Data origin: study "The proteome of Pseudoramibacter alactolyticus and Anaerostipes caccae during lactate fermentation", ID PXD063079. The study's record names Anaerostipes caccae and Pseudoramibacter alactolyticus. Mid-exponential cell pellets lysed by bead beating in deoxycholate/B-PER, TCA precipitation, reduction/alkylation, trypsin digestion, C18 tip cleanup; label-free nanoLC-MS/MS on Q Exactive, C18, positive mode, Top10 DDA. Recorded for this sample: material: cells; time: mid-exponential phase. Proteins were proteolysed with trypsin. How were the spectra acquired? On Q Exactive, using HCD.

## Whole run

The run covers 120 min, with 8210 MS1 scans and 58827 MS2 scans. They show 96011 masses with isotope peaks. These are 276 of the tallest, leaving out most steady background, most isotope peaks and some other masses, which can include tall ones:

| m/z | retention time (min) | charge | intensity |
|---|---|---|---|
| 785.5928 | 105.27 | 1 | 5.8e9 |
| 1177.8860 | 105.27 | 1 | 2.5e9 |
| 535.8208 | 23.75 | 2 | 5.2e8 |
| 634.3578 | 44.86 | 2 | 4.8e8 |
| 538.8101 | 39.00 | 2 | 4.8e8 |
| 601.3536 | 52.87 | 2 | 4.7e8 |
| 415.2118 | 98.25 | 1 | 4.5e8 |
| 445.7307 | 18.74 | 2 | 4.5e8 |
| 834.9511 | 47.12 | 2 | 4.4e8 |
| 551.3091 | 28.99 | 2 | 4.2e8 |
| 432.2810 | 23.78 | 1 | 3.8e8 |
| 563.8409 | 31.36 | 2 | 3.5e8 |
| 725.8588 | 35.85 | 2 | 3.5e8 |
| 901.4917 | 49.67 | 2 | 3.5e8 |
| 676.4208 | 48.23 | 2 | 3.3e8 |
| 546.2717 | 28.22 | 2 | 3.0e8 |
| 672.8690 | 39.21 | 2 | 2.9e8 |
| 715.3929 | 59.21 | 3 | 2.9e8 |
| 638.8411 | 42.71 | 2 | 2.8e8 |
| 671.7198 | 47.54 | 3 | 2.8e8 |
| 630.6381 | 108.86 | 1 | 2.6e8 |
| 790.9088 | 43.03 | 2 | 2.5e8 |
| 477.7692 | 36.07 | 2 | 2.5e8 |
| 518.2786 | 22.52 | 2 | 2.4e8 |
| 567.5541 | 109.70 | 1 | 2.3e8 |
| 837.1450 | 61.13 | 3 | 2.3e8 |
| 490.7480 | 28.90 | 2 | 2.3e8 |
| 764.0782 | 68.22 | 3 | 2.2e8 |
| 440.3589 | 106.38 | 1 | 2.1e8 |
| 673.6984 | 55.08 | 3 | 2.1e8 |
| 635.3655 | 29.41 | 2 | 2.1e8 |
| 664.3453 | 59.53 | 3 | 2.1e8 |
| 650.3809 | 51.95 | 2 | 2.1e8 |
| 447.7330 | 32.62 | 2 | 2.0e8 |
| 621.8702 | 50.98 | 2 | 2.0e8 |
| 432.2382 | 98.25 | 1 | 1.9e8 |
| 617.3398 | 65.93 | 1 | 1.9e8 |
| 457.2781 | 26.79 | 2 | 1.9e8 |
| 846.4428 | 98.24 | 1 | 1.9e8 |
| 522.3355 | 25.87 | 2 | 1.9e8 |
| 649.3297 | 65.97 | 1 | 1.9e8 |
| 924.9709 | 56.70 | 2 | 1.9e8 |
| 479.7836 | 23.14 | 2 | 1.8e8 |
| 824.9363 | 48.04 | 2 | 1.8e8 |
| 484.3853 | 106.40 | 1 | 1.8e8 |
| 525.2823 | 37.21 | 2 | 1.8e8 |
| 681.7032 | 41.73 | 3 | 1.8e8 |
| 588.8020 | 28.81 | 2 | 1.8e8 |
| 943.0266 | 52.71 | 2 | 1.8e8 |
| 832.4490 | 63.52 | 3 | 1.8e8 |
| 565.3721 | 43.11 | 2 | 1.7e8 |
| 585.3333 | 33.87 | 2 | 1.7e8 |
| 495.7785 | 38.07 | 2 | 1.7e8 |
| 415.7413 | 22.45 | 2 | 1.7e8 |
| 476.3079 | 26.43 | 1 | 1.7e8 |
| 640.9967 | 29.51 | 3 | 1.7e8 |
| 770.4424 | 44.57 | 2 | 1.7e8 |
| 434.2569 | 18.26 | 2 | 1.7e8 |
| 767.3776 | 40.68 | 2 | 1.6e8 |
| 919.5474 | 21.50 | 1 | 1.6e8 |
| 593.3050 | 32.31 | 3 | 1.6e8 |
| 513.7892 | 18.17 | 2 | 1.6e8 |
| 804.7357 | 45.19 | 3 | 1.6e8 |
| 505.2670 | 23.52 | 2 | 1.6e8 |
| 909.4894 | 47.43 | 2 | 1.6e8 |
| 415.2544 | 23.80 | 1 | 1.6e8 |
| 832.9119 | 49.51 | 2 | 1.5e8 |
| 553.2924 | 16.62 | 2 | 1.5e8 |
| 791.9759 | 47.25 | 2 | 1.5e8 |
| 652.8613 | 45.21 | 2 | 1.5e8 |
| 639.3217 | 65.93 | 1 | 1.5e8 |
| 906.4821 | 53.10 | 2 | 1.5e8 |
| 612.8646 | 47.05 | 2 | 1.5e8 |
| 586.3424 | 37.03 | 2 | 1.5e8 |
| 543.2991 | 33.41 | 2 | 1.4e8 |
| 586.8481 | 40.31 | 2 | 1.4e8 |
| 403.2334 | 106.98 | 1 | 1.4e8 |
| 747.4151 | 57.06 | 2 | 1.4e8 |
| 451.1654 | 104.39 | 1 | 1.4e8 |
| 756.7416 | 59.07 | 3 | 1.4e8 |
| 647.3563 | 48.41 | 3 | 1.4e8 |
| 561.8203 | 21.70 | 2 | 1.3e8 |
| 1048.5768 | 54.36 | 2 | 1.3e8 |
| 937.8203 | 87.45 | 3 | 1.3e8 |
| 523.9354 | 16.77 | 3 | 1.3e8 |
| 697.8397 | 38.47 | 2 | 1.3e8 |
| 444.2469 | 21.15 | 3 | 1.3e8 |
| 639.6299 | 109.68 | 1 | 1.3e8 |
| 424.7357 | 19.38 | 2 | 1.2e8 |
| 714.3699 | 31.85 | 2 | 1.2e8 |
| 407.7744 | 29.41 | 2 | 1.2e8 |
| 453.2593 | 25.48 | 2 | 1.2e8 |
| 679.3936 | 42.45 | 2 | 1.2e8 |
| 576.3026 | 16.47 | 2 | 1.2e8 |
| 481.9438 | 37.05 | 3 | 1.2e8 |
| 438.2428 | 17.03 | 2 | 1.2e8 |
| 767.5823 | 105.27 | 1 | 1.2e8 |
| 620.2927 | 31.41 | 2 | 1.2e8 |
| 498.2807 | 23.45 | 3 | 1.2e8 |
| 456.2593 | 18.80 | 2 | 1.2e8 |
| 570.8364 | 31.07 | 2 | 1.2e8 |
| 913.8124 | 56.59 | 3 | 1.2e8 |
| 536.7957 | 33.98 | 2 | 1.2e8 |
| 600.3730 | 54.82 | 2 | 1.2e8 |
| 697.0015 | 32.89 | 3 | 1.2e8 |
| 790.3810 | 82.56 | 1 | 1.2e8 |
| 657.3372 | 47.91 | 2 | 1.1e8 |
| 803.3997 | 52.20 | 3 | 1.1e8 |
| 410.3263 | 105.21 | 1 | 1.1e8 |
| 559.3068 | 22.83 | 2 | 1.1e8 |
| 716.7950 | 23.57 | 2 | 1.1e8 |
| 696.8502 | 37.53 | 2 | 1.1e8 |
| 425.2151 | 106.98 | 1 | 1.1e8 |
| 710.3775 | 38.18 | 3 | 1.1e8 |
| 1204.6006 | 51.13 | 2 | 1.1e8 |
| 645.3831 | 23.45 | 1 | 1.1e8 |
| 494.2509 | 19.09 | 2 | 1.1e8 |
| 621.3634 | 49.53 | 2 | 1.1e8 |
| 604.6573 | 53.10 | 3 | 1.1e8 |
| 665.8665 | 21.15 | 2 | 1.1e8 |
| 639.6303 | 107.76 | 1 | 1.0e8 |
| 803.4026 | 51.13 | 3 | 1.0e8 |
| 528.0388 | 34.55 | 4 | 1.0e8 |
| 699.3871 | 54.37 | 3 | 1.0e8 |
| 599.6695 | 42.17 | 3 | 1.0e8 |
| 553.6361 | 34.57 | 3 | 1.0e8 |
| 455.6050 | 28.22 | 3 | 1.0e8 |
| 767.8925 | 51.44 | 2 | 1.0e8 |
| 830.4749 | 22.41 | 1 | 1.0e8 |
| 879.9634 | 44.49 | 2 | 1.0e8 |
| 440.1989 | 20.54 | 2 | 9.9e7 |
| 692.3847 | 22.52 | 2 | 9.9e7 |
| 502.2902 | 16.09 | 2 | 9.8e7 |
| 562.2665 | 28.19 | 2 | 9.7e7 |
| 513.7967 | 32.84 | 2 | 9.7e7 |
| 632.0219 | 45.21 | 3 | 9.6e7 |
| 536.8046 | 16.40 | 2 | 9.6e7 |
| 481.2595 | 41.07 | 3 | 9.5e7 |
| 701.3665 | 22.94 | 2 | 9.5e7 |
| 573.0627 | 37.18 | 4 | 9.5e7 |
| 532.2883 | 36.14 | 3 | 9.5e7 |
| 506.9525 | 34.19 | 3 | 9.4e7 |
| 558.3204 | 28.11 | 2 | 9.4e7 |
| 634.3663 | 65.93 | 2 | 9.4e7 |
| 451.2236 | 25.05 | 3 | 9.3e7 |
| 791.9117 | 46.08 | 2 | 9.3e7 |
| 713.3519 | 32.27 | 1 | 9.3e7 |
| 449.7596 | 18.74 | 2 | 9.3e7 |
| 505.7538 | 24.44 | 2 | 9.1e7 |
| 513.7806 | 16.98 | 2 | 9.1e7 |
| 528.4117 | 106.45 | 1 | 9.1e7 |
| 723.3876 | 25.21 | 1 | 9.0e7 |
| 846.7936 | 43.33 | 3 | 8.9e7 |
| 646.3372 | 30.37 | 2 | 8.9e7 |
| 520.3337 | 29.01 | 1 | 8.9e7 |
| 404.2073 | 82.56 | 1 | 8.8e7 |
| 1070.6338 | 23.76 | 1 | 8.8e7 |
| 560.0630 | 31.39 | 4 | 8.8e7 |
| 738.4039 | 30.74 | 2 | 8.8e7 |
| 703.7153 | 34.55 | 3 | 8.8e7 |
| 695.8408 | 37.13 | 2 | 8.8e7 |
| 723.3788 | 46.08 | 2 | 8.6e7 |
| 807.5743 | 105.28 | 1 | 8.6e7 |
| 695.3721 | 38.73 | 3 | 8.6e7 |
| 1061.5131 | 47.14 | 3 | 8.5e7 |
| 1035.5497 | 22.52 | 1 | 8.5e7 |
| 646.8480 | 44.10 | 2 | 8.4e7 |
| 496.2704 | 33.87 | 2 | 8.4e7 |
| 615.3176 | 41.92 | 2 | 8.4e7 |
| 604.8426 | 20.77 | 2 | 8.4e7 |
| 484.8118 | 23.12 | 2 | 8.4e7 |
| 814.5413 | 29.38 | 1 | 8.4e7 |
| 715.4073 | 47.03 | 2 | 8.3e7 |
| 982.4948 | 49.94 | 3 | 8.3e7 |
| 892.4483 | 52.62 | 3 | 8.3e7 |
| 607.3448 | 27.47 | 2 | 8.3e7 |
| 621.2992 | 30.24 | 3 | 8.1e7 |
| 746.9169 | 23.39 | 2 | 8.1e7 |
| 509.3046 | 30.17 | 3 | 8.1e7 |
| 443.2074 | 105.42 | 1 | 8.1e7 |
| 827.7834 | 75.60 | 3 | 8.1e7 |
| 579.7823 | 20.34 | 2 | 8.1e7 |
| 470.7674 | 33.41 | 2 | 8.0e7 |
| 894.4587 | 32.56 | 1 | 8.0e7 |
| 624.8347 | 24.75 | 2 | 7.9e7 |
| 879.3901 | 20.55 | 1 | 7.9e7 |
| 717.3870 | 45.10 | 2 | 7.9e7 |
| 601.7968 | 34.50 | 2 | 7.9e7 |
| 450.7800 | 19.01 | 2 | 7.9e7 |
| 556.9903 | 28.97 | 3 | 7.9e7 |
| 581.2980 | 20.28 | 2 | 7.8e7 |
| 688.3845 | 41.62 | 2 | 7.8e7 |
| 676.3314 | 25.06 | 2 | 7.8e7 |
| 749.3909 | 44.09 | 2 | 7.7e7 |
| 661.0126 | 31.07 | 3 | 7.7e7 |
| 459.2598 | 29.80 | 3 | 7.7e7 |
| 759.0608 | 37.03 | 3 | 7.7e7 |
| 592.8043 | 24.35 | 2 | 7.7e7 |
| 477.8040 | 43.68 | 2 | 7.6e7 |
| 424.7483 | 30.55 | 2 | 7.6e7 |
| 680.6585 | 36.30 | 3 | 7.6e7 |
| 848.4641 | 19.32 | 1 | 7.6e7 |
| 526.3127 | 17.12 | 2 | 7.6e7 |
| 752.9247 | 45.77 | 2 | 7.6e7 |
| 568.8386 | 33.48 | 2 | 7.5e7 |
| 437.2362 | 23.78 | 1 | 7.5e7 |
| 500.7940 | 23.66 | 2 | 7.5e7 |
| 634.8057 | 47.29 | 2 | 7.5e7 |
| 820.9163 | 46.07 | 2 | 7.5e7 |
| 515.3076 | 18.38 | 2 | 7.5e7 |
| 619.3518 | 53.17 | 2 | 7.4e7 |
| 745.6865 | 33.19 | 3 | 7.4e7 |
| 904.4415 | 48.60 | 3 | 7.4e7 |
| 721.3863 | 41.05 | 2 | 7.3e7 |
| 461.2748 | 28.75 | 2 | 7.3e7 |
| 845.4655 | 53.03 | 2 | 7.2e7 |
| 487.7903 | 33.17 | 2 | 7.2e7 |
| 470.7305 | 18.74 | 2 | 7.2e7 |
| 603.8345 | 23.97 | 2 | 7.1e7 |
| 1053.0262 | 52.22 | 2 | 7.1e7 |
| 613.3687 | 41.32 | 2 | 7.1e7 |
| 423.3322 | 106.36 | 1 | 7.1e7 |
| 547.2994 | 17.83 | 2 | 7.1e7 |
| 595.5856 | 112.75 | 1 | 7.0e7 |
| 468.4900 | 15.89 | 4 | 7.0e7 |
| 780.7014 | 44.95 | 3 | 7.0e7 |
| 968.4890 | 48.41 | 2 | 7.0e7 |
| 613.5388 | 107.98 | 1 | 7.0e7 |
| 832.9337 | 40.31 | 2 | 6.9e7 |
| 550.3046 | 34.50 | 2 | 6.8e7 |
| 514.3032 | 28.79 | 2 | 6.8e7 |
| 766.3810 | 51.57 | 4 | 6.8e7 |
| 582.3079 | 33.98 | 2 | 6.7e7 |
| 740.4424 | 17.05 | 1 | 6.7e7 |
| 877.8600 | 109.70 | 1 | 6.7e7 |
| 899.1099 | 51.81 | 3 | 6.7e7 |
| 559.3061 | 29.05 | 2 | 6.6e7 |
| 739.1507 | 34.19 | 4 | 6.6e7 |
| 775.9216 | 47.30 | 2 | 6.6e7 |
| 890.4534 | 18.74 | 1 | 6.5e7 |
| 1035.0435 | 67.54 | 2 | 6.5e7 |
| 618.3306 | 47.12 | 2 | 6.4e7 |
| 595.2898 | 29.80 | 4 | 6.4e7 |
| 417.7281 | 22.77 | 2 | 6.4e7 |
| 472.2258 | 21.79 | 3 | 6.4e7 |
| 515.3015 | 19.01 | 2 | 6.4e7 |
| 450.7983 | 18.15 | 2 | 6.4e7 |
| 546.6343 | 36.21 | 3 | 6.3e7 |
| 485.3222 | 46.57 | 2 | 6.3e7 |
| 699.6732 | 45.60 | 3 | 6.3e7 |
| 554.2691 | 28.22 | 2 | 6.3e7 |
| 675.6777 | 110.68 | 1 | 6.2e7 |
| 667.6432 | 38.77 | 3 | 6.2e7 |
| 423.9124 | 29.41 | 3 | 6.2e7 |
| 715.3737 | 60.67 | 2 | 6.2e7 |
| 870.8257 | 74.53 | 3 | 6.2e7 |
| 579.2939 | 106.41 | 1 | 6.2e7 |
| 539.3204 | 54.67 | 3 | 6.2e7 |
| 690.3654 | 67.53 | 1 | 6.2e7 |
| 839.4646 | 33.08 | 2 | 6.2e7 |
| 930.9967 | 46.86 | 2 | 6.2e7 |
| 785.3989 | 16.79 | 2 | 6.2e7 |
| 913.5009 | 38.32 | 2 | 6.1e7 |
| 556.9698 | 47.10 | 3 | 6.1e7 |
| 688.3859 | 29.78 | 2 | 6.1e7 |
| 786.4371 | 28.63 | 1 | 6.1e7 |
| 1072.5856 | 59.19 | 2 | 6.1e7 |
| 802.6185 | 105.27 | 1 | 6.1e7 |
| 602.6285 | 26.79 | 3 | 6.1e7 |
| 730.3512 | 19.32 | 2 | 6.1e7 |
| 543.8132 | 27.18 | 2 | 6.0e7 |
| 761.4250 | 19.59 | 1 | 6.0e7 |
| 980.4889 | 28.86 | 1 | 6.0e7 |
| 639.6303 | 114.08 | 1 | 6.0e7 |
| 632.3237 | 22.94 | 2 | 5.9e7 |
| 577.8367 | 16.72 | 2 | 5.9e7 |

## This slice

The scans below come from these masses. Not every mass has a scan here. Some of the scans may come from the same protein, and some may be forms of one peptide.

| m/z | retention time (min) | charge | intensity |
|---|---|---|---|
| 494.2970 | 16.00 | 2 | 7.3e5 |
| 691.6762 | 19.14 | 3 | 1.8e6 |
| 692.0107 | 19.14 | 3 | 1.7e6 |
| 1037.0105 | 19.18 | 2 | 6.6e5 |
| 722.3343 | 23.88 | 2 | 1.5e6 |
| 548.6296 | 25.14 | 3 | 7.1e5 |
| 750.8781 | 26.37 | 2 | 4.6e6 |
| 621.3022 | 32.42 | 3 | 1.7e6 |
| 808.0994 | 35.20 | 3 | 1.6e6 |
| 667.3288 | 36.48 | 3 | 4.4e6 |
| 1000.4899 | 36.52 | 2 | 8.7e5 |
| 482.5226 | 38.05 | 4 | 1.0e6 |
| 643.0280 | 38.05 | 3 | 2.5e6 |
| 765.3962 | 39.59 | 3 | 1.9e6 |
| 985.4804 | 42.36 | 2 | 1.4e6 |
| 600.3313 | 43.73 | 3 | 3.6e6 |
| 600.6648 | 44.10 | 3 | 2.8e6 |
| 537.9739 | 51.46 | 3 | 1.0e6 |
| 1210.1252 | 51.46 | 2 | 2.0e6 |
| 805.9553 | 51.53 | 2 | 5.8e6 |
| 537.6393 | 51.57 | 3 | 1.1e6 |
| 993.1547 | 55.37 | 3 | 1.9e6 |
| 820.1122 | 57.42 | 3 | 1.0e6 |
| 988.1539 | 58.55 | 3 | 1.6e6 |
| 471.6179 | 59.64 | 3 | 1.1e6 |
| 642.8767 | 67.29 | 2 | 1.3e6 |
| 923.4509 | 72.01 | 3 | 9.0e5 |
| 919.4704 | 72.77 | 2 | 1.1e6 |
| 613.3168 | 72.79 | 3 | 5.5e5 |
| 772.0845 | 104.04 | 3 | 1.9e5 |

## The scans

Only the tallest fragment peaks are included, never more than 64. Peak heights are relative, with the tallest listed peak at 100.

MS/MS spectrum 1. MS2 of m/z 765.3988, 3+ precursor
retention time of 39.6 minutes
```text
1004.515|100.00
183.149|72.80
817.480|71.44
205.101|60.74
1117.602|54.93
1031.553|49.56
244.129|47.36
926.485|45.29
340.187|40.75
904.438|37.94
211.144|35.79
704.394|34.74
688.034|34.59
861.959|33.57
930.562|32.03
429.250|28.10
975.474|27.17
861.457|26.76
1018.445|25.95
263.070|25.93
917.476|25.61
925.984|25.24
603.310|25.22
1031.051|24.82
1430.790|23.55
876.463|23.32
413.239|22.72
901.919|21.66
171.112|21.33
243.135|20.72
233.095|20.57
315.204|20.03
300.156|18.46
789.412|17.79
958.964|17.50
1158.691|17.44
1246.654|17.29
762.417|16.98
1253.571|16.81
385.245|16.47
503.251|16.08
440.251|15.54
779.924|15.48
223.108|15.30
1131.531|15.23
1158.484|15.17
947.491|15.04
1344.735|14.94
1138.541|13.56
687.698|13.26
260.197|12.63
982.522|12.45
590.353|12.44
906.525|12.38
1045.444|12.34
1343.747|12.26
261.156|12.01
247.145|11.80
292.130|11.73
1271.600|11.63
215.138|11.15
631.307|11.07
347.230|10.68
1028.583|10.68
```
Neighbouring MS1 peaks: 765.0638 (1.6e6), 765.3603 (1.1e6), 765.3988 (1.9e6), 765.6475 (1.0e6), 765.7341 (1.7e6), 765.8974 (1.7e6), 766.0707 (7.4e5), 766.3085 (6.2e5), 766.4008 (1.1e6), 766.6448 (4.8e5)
Ion assignments:
- y3, 347.230
- y5, 590.353
- y6, 704.394
- y7, 817.480
- y8, 930.562
- y12, 1343.747
- y13, 1430.790
- y14 2+, 779.924
- y15 2+, 861.457
- y16 2+, 925.984
- y17 2+, 982.522
- y18 2+, 1031.051
- y18 3+, 687.698
- b2, 233.095
- y16-NH3 2+, 917.476
- a2, 205.101
- int ADL, 300.156
- int PIE, 340.187
- int ADLI, 413.239
- int PIEY, 503.251
- int PIEYQ, 631.307
- y18 3+ M+1, 688.034
- y15 2+ M+1, 861.959
- y16 2+ M+1, 926.485
- y18 2+ M+1, 1031.553
Ranked matches:
1. TMPIEYQSNADLIINKDTVK selected as M+1 | 0.99
From: ABC transporter substrate binding protein (ANACAC_00294, B0M9S1, Anaerostipes caccae)

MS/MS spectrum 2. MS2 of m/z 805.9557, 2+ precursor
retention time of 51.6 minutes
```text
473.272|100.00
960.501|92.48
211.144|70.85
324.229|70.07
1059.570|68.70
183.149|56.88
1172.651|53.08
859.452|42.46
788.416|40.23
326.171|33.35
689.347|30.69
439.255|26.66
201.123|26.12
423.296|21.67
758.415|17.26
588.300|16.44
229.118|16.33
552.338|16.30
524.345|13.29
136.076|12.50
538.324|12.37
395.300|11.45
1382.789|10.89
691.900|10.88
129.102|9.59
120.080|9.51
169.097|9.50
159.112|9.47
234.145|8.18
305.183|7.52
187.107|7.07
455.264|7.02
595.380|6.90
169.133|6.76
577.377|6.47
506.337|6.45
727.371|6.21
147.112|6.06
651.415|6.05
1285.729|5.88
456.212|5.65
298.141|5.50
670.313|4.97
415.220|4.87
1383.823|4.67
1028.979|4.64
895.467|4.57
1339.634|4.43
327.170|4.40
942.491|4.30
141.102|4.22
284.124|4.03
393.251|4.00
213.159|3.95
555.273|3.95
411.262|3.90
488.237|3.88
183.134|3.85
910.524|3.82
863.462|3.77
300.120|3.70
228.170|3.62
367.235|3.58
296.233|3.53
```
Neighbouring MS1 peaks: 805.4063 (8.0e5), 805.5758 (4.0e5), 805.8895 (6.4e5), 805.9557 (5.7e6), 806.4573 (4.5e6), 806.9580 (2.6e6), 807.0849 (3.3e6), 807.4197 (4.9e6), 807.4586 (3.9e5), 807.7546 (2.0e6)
Ion assignments:
- y1, 147.112
- y2, 234.145
- y3, 305.183
- y5, 473.272
- y6, 588.300
- y7, 689.347
- y8, 788.416
- y9, 859.452
- y10, 960.501
- y11, 1059.570
- y12, 1172.651
- y13, 1285.729
- y14, 1382.789
- y14 2+, 691.900
- b2, 229.118
- b3, 326.171
- b4, 439.255
- b5, 552.338
- y1-H2O, 129.102
- y5-H2O, 455.264
- y10-H2O, 942.491
- a2, 201.123
- a4, 411.262
- a5, 524.345
- int PA-CO, 141.102
- int PA, 169.097
- int IP-CO, 183.149
- int IP, 211.144
- int LV, 213.159
- int DPA, 284.124
- int IPI, 324.229
- int PILV, 423.296
- int PILVTA, 595.380
Ranked matches:
1. DIPILVTAVTDPAASK | 0.99
From: ABC transporter substrate binding protein (ANACAC_00294, B0M9S1, Anaerostipes caccae)

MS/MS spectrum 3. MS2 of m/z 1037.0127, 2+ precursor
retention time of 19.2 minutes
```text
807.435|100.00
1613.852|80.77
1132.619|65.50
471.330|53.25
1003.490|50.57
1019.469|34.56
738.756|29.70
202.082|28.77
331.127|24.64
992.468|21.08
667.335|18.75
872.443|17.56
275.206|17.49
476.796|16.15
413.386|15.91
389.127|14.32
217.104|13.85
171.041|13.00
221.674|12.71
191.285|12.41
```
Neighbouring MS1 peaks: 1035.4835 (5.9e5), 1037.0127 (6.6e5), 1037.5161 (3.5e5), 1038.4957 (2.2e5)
Ion assignments:
- y2, 275.206
- y4, 471.330
- y11, 1132.619
- y16, 1613.852
- y16 2+, 807.435
- b2, 202.082
- b3, 331.127
Ranked matches:
1. SNEEPGNNVSGTSDLTPVKK | 0.90
From: ABC transporter substrate binding protein (ANACAC_00294, B0M9S1, Anaerostipes caccae)

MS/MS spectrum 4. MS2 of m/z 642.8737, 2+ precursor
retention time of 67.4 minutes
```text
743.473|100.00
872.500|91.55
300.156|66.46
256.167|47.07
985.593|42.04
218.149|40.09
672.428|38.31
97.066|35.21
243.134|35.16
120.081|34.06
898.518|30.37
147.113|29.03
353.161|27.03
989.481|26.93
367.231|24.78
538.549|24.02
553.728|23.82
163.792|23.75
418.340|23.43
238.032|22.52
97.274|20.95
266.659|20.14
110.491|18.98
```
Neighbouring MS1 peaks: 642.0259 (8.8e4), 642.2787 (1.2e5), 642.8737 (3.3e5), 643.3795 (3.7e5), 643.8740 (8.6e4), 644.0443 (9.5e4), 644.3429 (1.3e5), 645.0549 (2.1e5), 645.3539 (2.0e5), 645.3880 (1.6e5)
Ion assignments:
- y1, 147.113
- y2, 218.149
- y6, 672.428
- y7, 743.473
- y8, 872.500
- y9, 985.593
- b3, 300.156
- int LE, 243.134
Ranked matches:
1. ADLLEALDLIAK | 0.99
From: GroES-like protein (ANACAC_00863, B0MBD6, Anaerostipes caccae)

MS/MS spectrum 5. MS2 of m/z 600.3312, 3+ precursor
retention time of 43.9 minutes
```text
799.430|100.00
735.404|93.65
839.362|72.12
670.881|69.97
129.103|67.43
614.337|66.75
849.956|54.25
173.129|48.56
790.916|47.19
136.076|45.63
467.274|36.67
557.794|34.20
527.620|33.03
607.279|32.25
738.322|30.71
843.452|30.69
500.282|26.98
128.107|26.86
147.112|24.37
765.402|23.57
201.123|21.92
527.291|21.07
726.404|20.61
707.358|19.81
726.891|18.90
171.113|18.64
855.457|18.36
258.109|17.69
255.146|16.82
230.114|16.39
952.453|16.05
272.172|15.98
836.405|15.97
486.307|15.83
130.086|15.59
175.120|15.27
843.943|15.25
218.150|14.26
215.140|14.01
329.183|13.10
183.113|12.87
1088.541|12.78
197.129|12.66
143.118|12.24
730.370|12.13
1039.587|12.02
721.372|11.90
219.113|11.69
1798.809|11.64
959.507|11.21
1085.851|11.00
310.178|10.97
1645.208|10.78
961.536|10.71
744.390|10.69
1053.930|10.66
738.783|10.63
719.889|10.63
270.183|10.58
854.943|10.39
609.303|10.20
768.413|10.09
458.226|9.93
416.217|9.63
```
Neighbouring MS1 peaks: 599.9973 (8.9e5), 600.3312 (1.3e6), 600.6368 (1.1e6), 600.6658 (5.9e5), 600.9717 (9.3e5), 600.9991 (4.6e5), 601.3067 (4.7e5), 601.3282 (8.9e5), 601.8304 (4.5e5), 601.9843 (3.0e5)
Ion assignments:
- y1, 147.112
- y2, 310.178
- y9, 959.507
- y10, 1088.541
- y14 2+, 765.402
- y16 2+, 843.452
- b2, 171.113
- b3, 270.183
- y1-H2O, 129.103
- y1-NH3, 130.086
- y13-NH3 2+, 707.358
- a2, 143.118
- immonium Y, 136.076
Ranked matches:
1. IGVVQLTEHAALDAAYK | 0.90
From: ABC transporter substrate binding protein (ANACAC_00294, B0M9S1, Anaerostipes caccae)

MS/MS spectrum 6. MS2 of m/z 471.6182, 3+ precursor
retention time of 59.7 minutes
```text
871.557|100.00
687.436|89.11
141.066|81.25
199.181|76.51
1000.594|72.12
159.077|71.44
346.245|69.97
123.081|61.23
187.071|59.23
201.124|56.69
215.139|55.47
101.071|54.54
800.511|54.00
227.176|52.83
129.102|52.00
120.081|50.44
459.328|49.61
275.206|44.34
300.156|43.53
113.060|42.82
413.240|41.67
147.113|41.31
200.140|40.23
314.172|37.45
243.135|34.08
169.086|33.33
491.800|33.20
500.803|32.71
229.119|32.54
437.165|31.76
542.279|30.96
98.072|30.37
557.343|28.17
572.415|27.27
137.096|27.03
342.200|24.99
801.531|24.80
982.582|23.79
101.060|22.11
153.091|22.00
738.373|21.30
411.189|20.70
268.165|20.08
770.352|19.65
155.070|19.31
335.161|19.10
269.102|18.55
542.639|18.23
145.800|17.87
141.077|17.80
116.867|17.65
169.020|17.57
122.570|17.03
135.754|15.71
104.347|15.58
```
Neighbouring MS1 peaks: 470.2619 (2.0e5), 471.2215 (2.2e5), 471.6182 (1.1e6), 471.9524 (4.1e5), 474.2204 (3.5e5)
Compared with scan 4, the neutral mass is about 128.10 Da heavier. Recurring here: that scan's b3 and y1. Shifted by that mass: that scan's y2 to 346.245 (y3 here), y6 to 800.511 (y7 here), y7 to 871.557 (y8 here), y8 to 1000.594 (y9 here).
Ion assignments:
- y1, 147.113
- y2, 275.206
- y3, 346.245
- y4, 459.328
- y5, 572.415
- y6, 687.436
- y7, 800.511
- y8, 871.557
- y9, 1000.594
- y9 2+, 500.803
- y10 2+, 557.343
- b2, 187.071
- b3, 300.156
- b4, 413.240
- b5, 542.279
- y1-H2O, 129.102
- y9-H2O, 982.582
- y9-H2O 2+, 491.800
- a2, 159.077
- int LL-CO, 199.181
- int AK, 200.140
- int DL-CO, 201.124
- int LE-CO, 215.139
- int LL, 227.176
- int DL, 229.119
- int LE, 243.135
- int LEA, 314.172
- int DLL, 342.200
Ranked matches:
1. ADLLEALDLIAKK | 0.99
From: GroES-like protein (ANACAC_00863, B0MBD6, Anaerostipes caccae)

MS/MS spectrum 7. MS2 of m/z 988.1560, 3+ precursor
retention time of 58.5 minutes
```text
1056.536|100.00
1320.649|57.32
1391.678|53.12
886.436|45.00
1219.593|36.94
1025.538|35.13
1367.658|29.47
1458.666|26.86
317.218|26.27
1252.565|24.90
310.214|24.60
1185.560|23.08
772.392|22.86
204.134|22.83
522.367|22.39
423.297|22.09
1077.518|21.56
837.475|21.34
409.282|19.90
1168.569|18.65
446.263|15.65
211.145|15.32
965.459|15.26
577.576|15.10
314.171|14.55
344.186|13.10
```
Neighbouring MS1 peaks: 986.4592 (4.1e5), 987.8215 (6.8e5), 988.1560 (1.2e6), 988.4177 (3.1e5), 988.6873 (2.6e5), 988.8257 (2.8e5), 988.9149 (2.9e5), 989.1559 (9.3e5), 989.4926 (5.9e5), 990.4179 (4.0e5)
Ion assignments:
- y2, 204.134
- y3, 317.218
- y4, 446.263
- y6, 772.392
- y7, 886.436
- y9, 1056.536
- y10, 1219.593
- y11, 1320.649
- y12, 1391.678
- b2, 211.145
- b3, 310.214
- b4, 423.297
- b5, 522.367
- b8, 837.475
- b10, 1025.538
- b11, 1185.560
- y26-NH3 2+, 1367.658
- int PVIV, 409.282
Ranked matches:
1. IPVIVGEEGMC[+57.0215]TGGGLATYGINYYELGK selected as M+1 | 0.99
From: ABC transporter substrate binding protein (ANACAC_00294, B0M9S1, Anaerostipes caccae)

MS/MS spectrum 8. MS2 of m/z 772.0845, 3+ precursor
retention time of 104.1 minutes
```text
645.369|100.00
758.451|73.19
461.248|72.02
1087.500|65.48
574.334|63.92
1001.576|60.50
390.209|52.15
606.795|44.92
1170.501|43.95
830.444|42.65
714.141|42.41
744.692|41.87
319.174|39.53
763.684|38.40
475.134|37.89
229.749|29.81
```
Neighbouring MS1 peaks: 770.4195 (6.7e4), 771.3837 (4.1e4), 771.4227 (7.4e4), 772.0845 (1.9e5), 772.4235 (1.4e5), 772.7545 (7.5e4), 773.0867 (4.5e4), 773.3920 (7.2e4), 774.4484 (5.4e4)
Ion assignments:
- y3, 319.174
- y4, 390.209
- y5, 461.248
- y6, 574.334
- y7, 645.369
- y8, 758.451
- y11, 1001.576
- b10, 1087.500
Ranked matches:
1. ALAPDM[+15.9949]TIEELLTAALALAASGR | 0.90
From: Holliday junction branch migration complex subunit RuvA (ruvA, E6MDZ8, Pseudoramibacter alactolyticus)

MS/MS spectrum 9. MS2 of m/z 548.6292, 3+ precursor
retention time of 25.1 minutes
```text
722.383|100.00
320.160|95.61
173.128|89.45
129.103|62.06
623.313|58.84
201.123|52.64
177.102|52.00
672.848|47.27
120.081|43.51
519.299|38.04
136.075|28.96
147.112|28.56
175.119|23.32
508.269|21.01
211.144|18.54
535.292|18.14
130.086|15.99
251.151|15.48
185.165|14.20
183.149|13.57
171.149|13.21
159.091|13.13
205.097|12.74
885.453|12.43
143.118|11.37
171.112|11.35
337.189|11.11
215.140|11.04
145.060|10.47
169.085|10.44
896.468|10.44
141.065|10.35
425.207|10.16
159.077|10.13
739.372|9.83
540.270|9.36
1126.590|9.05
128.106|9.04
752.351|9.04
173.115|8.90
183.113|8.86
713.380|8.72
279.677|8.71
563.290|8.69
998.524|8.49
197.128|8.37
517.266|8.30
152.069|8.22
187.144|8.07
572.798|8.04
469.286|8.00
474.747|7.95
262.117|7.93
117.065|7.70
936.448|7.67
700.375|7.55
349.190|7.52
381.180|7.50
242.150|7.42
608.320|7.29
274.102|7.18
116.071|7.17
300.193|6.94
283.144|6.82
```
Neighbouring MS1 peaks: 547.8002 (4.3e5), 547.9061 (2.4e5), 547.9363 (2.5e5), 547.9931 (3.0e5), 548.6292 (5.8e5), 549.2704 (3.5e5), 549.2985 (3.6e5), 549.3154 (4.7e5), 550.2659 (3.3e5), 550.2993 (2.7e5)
Ion assignments:
- y1, 175.119
- y4 2+, 279.677
- y5 2+, 337.189
- y8 2+, 508.269
- y10 2+, 623.313
- y11 2+, 672.848
- y12 2+, 722.383
- b2, 201.123
- b3, 300.193
- y12-H2O 2+, 713.380
- b2-H2O, 183.113
- a2, 173.128
Ranked matches:
1. TVVVTEINDDRINR | 0.99
From: GroES-like protein (ANACAC_00863, B0MBD6, Anaerostipes caccae)

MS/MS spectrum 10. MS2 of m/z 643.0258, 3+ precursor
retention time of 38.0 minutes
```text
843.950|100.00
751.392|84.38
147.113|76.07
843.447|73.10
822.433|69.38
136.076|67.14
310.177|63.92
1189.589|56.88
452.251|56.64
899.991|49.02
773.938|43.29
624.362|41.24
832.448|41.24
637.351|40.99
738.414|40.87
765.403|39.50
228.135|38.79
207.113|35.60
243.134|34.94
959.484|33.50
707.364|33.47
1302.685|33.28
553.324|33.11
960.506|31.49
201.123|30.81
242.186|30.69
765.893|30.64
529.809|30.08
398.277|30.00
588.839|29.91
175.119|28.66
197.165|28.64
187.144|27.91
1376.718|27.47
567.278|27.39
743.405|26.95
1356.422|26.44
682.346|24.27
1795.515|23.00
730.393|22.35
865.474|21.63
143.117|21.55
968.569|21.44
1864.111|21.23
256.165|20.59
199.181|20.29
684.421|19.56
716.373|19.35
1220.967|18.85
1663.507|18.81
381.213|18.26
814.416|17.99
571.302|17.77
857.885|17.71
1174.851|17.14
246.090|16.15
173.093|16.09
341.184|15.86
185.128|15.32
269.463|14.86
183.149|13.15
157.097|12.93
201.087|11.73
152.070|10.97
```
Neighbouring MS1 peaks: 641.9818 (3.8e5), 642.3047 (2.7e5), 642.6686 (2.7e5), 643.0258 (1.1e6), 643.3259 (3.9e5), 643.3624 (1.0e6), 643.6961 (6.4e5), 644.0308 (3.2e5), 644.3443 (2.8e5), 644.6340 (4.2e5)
Against scan 5, the neutral mass is about 128.08 Da heavier. Shared peaks include that scan's y1, y2, y14 2+ and y16 2+. Shifted by that mass: scan 5's b3 to 398.277 (b4 here).
Ion assignments:
- y1, 147.113
- y2, 310.177
- y3, 381.213
- y4, 452.251
- y5, 567.278
- y7, 751.392
- y8, 822.433
- y9, 959.484
- y11, 1189.589
- y12, 1302.685
- y14 2+, 765.403
- y16 2+, 843.447
- y17 2+, 899.991
- b2, 242.186
- b4, 398.277
- b9, 968.569
- b10 2+, 553.324
- b11 2+, 588.839
- b12 2+, 624.362
- b14 2+, 738.414
- b15 2+, 773.938
- y13-NH3 2+, 707.364
- precursor-NH3 3+, 637.351
- int GV, 157.097
- int AL, 185.128
- int VQ, 228.135
- int GVV, 256.165
- immonium Y, 136.076
- y16 2+ M+1, 843.950
Ranked matches:
1. KIGVVQLTEHAALDAAYK | 0.99
From: ABC transporter substrate binding protein (ANACAC_00294, B0M9S1, Anaerostipes caccae)

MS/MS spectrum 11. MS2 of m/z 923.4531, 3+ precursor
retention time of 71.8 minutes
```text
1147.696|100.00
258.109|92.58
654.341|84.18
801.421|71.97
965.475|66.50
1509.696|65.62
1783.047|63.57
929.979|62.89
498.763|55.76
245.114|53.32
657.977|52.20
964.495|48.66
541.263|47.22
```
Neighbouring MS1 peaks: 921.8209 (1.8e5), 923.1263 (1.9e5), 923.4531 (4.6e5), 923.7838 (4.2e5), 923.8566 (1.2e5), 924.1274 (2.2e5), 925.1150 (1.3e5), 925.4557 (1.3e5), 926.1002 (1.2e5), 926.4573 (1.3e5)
Ion assignments:
- y15, 1509.696
- b3, 258.109
Ranked matches:
1. ADAIYAPTDNLIAAGM[+15.9949]NTVSMVANEAK selected as M+1 | 0.15
2. ADAIYAPTDNLIAAGMNTVSM[+15.9949]VANEAK selected as M+1 | 0.10
3. anything else | 0.75
From: ABC transporter substrate binding protein (ANACAC_00294, B0M9S1, Anaerostipes caccae), if the peptide is right

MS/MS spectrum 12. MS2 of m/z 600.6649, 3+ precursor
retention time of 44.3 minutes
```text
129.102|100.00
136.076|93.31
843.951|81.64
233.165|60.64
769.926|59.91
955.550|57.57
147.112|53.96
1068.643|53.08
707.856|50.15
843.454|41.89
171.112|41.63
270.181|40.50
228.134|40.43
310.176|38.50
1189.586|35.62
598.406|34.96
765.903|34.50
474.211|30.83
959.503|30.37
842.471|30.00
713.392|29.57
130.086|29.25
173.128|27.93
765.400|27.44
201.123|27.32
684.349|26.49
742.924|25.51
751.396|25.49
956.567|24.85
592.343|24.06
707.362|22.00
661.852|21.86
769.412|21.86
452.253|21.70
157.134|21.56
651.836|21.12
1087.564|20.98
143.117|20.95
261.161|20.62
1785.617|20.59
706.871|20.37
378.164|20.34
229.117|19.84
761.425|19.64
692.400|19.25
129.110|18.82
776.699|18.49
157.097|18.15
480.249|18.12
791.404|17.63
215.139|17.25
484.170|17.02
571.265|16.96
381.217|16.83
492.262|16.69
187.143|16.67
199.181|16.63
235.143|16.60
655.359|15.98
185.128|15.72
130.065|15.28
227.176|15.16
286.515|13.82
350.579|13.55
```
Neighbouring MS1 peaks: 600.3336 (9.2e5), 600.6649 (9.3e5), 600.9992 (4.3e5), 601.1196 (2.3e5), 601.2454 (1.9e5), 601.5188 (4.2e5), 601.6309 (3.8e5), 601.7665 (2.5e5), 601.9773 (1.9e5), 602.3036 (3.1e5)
Ion assignments:
- y1, 147.112
- y2, 310.176
- y3, 381.217
- y4, 452.253
- y7, 751.396
- y9, 959.503
- y9 2+, 480.249
- y11, 1189.586
- y12 2+, 651.836
- y14 2+, 765.400
- y16 2+, 843.454
- b2, 171.112
- b3, 270.181
- y1-H2O, 129.102
- y1-NH3, 130.086
- y13-H2O 2+, 706.871
- y13-NH3 2+, 707.362
- a2, 143.117
- immonium Y, 136.076
- y14 2+ M+1, 765.903
- y16 2+ M+1, 843.951
Ranked matches:
1. IGVVQLTEHAALDAAYK selected as M+1 | 0.99
From: ABC transporter substrate binding protein (ANACAC_00294, B0M9S1, Anaerostipes caccae)

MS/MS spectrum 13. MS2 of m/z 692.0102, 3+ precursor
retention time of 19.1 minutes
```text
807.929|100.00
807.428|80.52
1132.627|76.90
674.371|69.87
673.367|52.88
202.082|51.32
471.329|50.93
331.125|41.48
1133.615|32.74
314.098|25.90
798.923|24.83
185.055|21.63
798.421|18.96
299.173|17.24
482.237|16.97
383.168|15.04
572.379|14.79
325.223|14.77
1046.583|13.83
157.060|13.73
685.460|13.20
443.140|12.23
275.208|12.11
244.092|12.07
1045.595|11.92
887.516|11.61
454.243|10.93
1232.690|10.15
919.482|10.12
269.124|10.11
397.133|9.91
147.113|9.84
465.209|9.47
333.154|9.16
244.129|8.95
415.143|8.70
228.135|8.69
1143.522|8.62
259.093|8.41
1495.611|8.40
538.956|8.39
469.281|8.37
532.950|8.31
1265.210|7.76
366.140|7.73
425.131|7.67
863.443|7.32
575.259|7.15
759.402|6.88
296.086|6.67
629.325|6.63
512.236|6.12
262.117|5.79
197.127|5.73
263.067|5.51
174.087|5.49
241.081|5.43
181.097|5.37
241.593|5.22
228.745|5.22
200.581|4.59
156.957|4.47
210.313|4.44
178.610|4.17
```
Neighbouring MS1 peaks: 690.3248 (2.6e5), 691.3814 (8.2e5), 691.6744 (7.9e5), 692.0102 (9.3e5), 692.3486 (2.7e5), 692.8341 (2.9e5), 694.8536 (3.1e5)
Ion assignments:
- y1, 147.113
- y2, 275.208
- y4, 471.329
- y5, 572.379
- y6, 685.460
- y8, 887.516
- y10, 1045.595
- y11, 1132.627
- y13 2+, 673.367
- y16 2+, 807.428
- b2, 202.082
- b3, 331.125
- y16-H2O 2+, 798.421
- y16-NH3 2+, 798.923
- y17-NH3 2+, 863.443
- b2-NH3, 185.055
- b3-NH3, 314.098
- b4-NH3, 443.140
- a2, 174.087
- int PV, 197.127
- int EE-H2O, 241.081
- int NE, 244.092
- int VSG, 244.129
- int EE, 259.093
- int PGN, 269.124
- int PVK, 325.223
- int PGNN, 383.168
- int PGNNV, 482.237
- y16 2+ M+1, 807.929
Ranked matches:
1. SNEEPGNNVSGTSDLTPVKK selected as M+1 | 0.95
From: ABC transporter substrate binding protein (ANACAC_00294, B0M9S1, Anaerostipes caccae)

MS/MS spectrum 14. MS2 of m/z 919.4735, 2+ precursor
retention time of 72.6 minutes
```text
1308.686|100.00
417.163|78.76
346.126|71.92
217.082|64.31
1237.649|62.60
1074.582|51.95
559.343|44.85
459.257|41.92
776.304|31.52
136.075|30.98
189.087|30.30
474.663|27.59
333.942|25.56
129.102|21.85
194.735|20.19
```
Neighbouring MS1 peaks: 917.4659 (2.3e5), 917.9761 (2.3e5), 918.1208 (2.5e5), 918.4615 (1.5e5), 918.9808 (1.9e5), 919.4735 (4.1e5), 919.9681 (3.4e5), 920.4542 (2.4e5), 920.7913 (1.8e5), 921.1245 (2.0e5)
Ion assignments:
- y5, 559.343
- y9, 1074.582
- y10, 1237.649
- y11, 1308.686
- b2, 217.082
- b3, 346.126
- b4, 417.163
- y1-H2O, 129.102
- a2, 189.087
- immonium Y, 136.075
Ranked matches:
1. SEEAIAYIC[+57.0215]EIGELLK | 0.90
From: Phage major tail protein, TP901-1 family (ANACAC_00772, B0MB46, Anaerostipes caccae)

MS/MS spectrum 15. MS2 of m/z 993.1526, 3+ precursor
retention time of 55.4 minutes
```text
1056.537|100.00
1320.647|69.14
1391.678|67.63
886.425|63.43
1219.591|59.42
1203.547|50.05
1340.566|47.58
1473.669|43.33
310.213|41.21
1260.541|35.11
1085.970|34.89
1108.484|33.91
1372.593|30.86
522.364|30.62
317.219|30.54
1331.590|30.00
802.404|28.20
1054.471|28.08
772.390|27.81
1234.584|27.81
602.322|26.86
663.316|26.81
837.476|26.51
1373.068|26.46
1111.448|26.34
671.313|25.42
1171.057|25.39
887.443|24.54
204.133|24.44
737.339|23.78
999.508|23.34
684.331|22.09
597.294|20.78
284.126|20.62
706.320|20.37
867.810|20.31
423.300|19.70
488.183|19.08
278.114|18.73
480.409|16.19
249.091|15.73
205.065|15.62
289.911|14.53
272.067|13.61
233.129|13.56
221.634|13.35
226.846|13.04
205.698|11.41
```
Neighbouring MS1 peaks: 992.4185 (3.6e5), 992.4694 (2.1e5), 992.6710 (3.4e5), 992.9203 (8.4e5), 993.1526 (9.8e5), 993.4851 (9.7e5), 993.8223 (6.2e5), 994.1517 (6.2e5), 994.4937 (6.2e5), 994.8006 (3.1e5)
Ion assignments:
- y2, 204.133
- y3, 317.219
- y6, 772.390
- y7, 886.425
- y8, 999.508
- y9, 1056.537
- y10, 1219.591
- y11, 1320.647
- y12, 1391.678
- b3, 310.213
- b4, 423.300
- b5, 522.364
- b8, 837.476
- b15, 1473.669
- int GM[+15.9949], 205.065
- int NY, 278.114
Ranked matches:
1. IPVIVGEEGM[+15.9949]C[+57.0215]TGGGLATYGINYYELGK | 0.99
From: ABC transporter substrate binding protein (ANACAC_00294, B0M9S1, Anaerostipes caccae)

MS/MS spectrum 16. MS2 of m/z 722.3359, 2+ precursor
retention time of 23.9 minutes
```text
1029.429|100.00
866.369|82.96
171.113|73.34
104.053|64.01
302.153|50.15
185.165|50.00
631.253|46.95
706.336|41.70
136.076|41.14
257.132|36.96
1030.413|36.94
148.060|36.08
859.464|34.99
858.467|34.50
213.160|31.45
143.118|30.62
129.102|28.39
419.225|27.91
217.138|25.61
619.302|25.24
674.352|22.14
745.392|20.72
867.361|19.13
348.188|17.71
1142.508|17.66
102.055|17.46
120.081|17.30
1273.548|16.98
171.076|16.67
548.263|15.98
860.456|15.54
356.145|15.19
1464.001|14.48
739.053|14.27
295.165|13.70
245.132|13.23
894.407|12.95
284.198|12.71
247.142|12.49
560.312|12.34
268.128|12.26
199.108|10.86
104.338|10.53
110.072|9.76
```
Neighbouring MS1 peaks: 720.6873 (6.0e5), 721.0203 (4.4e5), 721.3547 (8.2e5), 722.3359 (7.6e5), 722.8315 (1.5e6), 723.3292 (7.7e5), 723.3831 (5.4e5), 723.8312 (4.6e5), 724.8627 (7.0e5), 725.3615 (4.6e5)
Ion assignments:
- y3, 348.188
- y4, 419.225
- y5, 548.263
- y6, 619.302
- y7, 706.336
- y8, 866.369
- y9, 1029.429
- y10, 1142.508
- y11, 1273.548
- b2, 171.113
- b3, 302.153
- y1-H2O, 129.102
- a2, 143.118
- int ML-CO, 217.138
- int ML, 245.132
- immonium E, 102.055
- immonium M, 104.053
- immonium Y, 136.076
Ranked matches:
1. VAMLYC[+57.0215]SAEANSK | 0.99
From: ABC transporter substrate binding protein (ANACAC_00294, B0M9S1, Anaerostipes caccae)

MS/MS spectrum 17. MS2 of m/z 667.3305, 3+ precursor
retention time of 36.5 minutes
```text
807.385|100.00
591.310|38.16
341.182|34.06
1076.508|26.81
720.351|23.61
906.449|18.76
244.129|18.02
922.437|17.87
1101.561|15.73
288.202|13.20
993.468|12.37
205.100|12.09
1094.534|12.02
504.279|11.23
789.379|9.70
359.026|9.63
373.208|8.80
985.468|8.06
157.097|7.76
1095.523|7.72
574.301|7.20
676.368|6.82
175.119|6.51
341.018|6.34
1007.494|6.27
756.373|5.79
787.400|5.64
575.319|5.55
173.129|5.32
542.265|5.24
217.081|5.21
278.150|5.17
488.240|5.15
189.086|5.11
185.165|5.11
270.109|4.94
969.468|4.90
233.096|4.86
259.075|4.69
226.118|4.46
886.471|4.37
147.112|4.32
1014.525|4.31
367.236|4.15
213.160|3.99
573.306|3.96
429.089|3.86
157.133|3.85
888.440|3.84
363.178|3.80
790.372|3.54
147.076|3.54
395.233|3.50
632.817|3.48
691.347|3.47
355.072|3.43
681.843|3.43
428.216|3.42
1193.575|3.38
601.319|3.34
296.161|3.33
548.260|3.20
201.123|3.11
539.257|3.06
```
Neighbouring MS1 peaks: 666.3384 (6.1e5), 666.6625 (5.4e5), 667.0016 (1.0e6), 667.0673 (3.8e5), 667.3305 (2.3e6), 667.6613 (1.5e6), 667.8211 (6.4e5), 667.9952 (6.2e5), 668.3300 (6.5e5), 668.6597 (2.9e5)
Ion assignments:
- y1, 175.119
- y2, 288.202
- y4, 504.279
- y5, 591.310
- y5 2+, 296.161
- y6, 720.351
- y7, 807.385
- y8, 906.449
- y9, 1007.494
- b5, 575.319
- b6, 676.368
- b8, 922.437
- b9, 993.468
- b10, 1094.534
- b11, 1193.575
- y4-NH3 2+, 244.129
- y5-H2O, 573.306
- y7-H2O, 789.379
- y8-H2O, 888.440
- b7-NH3, 790.372
- b9-H2O 2+, 488.240
- b10-H2O, 1076.508
- b10-NH3 2+, 539.257
- int TV-CO, 173.129
- int SE-CO, 189.086
- int TV, 201.123
- int TM-CO, 205.100
- int SE, 217.081
- int TM, 233.096
Ranked matches:
1. KLGFETMDATVSESSEIR | 0.99
From: ABC transporter substrate binding protein (ANACAC_00294, B0M9S1, Anaerostipes caccae)

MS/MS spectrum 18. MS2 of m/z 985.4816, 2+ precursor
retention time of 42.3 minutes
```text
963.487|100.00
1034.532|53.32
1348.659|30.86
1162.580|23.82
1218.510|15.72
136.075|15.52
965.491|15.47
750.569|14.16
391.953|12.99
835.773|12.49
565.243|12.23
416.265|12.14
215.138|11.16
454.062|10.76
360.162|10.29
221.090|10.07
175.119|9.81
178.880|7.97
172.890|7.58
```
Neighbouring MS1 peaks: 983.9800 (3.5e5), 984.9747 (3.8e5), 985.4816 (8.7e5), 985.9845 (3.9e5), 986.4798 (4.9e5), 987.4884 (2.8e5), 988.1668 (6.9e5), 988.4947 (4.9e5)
Ion assignments:
- y1, 175.119
- y3, 416.265
- y8, 963.487
- y9, 1034.532
- y10, 1162.580
- y11, 1348.659
- int IT, 215.138
- int GY, 221.090
- immonium Y, 136.075
Ranked matches:
1. GITGYEWQAPYTADQIR selected as M+1 | 0.90
From: Phage major tail protein, TP901-1 family (ANACAC_00772, B0MB46, Anaerostipes caccae)

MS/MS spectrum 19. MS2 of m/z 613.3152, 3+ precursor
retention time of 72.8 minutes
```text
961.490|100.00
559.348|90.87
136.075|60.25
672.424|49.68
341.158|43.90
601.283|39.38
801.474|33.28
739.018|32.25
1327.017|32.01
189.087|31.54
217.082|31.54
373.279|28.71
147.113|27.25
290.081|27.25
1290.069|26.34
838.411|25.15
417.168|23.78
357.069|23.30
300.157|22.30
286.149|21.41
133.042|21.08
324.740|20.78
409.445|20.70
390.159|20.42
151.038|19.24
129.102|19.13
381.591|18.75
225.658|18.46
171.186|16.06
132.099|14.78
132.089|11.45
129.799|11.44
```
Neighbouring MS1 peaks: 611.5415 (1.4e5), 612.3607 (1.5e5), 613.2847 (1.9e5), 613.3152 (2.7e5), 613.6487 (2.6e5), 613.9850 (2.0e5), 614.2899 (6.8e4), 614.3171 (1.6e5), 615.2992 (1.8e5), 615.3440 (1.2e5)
Same neutral mass as scan 14, at another charge and at about the same time. The peaks in common include scan 14's b2, b4 and y5.
Ion assignments:
- y1, 147.113
- y3, 373.279
- y5, 559.348
- y6, 672.424
- y7, 801.474
- y8, 961.490
- b2, 217.082
- b4, 417.168
- b6, 601.283
- y1-H2O, 129.102
- a2, 189.087
- int C[+57.0215]E, 290.081
- int EIG, 300.157
- immonium C(cam), 133.042
- immonium Y, 136.075
Ranked matches:
1. SEEAIAYIC[+57.0215]EIGELLK | 0.99
From: Phage major tail protein, TP901-1 family (ANACAC_00772, B0MB46, Anaerostipes caccae)

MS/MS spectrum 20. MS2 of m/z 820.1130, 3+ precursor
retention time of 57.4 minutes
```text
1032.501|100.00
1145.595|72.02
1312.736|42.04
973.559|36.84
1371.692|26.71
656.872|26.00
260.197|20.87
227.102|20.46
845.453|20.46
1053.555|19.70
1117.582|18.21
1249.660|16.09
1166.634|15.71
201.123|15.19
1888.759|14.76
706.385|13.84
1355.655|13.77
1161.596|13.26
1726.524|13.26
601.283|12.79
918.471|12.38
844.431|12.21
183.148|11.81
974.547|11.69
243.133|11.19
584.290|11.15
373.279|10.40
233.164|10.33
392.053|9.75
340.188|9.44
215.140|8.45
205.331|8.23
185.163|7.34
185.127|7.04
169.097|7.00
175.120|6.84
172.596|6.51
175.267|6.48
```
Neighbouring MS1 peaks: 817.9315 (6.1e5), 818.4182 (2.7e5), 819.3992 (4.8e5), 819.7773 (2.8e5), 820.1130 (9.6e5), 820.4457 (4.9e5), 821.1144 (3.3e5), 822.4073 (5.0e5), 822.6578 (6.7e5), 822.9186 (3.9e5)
Ion assignments:
- y2, 260.197
- y3, 373.279
- y7, 845.453
- y8, 973.559
- y11, 1312.736
- y11 2+, 656.872
- b8, 1032.501
- b9, 1145.595
- b11, 1371.692
- a2, 201.123
- int LE-CO, 215.140
- int PE, 227.102
- int LE, 243.133
- int ELP, 340.188
Ranked matches:
1. DIRLEEFELPEIKEDEVLLK selected as M+1 | 0.90
From: GroES-like protein (ANACAC_00863, B0MBD6, Anaerostipes caccae)

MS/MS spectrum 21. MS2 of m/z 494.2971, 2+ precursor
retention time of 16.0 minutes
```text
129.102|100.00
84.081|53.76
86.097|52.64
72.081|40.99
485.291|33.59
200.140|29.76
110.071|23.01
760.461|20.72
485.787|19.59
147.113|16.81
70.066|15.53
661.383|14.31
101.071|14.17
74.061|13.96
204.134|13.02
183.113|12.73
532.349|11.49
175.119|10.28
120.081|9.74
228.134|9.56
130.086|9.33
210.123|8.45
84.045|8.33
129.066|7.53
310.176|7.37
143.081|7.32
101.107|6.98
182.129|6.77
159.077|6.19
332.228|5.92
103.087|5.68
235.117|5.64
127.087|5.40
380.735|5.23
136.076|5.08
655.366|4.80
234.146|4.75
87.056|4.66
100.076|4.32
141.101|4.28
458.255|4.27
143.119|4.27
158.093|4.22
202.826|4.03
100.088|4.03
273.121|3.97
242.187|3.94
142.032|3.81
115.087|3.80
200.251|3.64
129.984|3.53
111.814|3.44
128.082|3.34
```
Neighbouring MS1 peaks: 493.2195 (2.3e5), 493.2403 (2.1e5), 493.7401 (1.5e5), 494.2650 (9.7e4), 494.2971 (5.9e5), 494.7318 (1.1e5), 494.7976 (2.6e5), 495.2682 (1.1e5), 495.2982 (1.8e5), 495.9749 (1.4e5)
Ion assignments:
- y1, 147.113
- y2, 204.134
- y3, 332.228
- y5, 532.349
- y6, 661.383
- y7, 760.461
- y7 2+, 380.735
- b2, 228.134
- y1-H2O, 129.102
- y1-NH3, 130.086
- b2-H2O, 210.123
- b3-NH3, 310.176
- a1, 101.071
- a2, 200.140
- precursor-H2O 2+, 485.291
- precursor-NH3 2+, 485.787
- int LK, 242.187
- immonium V, 72.081
- immonium E-H2O, 84.045
- immonium K-NH3, 84.081
- immonium L/I, 86.097
- immonium K, 101.107
Ranked matches:
1. QVVESLKGK | 0.99
From: ABC transporter substrate binding protein (ANACAC_00294, B0M9S1, Anaerostipes caccae)

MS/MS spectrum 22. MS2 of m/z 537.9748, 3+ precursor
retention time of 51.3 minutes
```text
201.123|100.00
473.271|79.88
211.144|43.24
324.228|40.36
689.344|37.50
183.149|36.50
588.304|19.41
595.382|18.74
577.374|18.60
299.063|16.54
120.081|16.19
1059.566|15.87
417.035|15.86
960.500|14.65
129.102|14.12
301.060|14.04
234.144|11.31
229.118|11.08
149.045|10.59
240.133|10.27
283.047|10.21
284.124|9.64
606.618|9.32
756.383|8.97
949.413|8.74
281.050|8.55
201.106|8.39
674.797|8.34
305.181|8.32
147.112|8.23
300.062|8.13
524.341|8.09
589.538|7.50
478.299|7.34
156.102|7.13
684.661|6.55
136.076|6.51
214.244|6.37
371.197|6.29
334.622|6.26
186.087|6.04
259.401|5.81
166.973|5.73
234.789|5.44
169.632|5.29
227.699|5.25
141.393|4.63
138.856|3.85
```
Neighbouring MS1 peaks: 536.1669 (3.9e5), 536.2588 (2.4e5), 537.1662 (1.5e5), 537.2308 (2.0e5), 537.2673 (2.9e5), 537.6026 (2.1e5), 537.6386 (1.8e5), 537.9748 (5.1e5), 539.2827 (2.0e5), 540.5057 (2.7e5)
Ion assignments:
- y1, 147.112
- y2, 234.144
- y3, 305.181
- y5, 473.271
- y6, 588.304
- y7, 689.344
- y10, 960.500
- y11, 1059.566
- b2, 229.118
- y1-H2O, 129.102
- a2, 201.123
- int IP-CO, 183.149
- int IP, 211.144
- int PAA, 240.133
- int DPA, 284.124
- int IPI, 324.228
- int PILVT, 524.341
- int PILVTA, 595.382
Ranked matches:
1. DIPILVTAVTDPAASK selected as M+1 | 0.99
From: ABC transporter substrate binding protein (ANACAC_00294, B0M9S1, Anaerostipes caccae)

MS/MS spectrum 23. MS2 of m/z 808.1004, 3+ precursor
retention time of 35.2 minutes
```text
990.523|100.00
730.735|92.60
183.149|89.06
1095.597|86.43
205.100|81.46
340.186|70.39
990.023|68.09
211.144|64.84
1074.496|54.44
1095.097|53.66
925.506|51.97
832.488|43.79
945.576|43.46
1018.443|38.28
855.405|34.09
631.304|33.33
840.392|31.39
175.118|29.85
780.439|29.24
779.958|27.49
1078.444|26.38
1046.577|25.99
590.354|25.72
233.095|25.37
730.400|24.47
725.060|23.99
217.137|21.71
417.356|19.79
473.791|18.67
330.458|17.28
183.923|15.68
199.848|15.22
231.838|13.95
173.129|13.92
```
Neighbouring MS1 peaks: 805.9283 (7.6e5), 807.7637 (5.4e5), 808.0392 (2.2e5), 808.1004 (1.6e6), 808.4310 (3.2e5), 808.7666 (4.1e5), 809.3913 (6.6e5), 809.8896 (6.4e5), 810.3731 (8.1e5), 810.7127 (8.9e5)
Ion assignments:
- y5, 590.354
- y7, 832.488
- y8, 945.576
- y14 2+, 779.958
- y16 2+, 925.506
- y17 2+, 990.023
- y18 2+, 1046.577
- y19 2+, 1095.097
- y19 3+, 730.400
- b2, 233.095
- a2, 205.100
- int PIE, 340.186
- y19 3+ M+1, 730.735
- y17 2+ M+1, 990.523
- y19 2+ M+1, 1095.597
Ranked matches:
1. TMPIEYQSNADLIINKDTVKK selected as M+1 | 0.90
From: ABC transporter substrate binding protein (ANACAC_00294, B0M9S1, Anaerostipes caccae)

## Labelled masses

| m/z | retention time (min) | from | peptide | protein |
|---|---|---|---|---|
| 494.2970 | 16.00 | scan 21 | QVVESLKGK | ABC transporter substrate binding protein (B0M9S1) |
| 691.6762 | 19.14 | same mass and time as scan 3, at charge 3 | SNEEPGNNVSGTSDLTPVKK | ABC transporter substrate binding protein (B0M9S1) |
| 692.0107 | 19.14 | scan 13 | SNEEPGNNVSGTSDLTPVKK selected as M+1 | ABC transporter substrate binding protein (B0M9S1) |
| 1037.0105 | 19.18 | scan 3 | SNEEPGNNVSGTSDLTPVKK | ABC transporter substrate binding protein (B0M9S1) |
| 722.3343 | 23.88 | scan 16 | VAMLYC[+57.0215]SAEANSK | ABC transporter substrate binding protein (B0M9S1) |
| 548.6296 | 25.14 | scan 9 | TVVVTEINDDRINR | GroES-like protein (B0MBD6) |
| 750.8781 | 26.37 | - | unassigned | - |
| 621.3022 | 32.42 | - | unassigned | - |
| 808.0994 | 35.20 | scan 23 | TMPIEYQSNADLIINKDTVKK selected as M+1 | ABC transporter substrate binding protein (B0M9S1) |
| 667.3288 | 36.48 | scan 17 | KLGFETMDATVSESSEIR | ABC transporter substrate binding protein (B0M9S1) |
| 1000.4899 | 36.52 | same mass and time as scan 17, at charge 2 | KLGFETMDATVSESSEIR | ABC transporter substrate binding protein (B0M9S1) |
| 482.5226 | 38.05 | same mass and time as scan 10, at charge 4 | KIGVVQLTEHAALDAAYK | ABC transporter substrate binding protein (B0M9S1) |
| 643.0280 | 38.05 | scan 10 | KIGVVQLTEHAALDAAYK | ABC transporter substrate binding protein (B0M9S1) |
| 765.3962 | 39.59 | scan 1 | TMPIEYQSNADLIINKDTVK selected as M+1 | ABC transporter substrate binding protein (B0M9S1) |
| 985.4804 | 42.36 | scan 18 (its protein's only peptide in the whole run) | GITGYEWQAPYTADQIR selected as M+1 | Phage major tail protein, TP901-1 family (B0MB46) (rests on one peptide) |
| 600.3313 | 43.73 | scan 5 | IGVVQLTEHAALDAAYK | ABC transporter substrate binding protein (B0M9S1) |
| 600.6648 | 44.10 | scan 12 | IGVVQLTEHAALDAAYK selected as M+1 | ABC transporter substrate binding protein (B0M9S1) |
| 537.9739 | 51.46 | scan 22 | DIPILVTAVTDPAASK selected as M+1 | ABC transporter substrate binding protein (B0M9S1) |
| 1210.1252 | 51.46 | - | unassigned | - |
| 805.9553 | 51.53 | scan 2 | DIPILVTAVTDPAASK | ABC transporter substrate binding protein (B0M9S1) |
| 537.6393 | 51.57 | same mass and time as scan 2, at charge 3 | DIPILVTAVTDPAASK | ABC transporter substrate binding protein (B0M9S1) |
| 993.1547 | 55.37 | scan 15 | IPVIVGEEGM[+15.9949]C[+57.0215]TGGGLATYGINYYELGK | ABC transporter substrate binding protein (B0M9S1) |
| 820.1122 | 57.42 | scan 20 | DIRLEEFELPEIKEDEVLLK selected as M+1 | GroES-like protein (B0MBD6) |
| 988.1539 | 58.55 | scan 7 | IPVIVGEEGMC[+57.0215]TGGGLATYGINYYELGK selected as M+1 | ABC transporter substrate binding protein (B0M9S1) |
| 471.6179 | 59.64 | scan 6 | ADLLEALDLIAKK | GroES-like protein (B0MBD6) |
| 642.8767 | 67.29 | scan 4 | ADLLEALDLIAK | GroES-like protein (B0MBD6) |
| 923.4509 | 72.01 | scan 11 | ADAIYAPTDNLIAAGM[+15.9949]NTVSMVANEAK selected as M+1 (only a guess) | ABC transporter substrate binding protein (B0M9S1), if the peptide is right |
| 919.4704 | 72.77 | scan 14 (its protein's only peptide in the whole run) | SEEAIAYIC[+57.0215]EIGELLK | Phage major tail protein, TP901-1 family (B0MB46) (rests on one peptide) |
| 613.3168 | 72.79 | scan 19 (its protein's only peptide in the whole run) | SEEAIAYIC[+57.0215]EIGELLK | Phage major tail protein, TP901-1 family (B0MB46) (rests on one peptide) |
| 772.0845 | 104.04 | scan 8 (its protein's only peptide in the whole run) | ALAPDM[+15.9949]TIEELLTAALALAASGR | ruvA (rests on one peptide) |

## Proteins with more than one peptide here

- Scans 1, 2, 3, 5, 7, 10, 12, 13, 15, 16, 17, 21, 22 and 23: 10 peptides of ABC transporter substrate binding protein (ANACAC_00294, B0M9S1, Anaerostipes caccae). These scans cover residues 38-55, 118-133, 137-156, 171-183, 195-221, 249-276 and 294-314 of its 338 residues. Scan 11 may belong here too.
- Scans 4, 6, 9 and 20: 4 peptides of GroES-like protein (ANACAC_00863, B0MBD6, Anaerostipes caccae). These scans cover residues 13-32, 203-216 and 319-331 of its 417 residues.
- Scans 14, 18 and 19: 2 peptides of Phage major tail protein, TP901-1 family (ANACAC_00772, B0MB46, Anaerostipes caccae). These scans cover residues 58-90 of its 167 residues.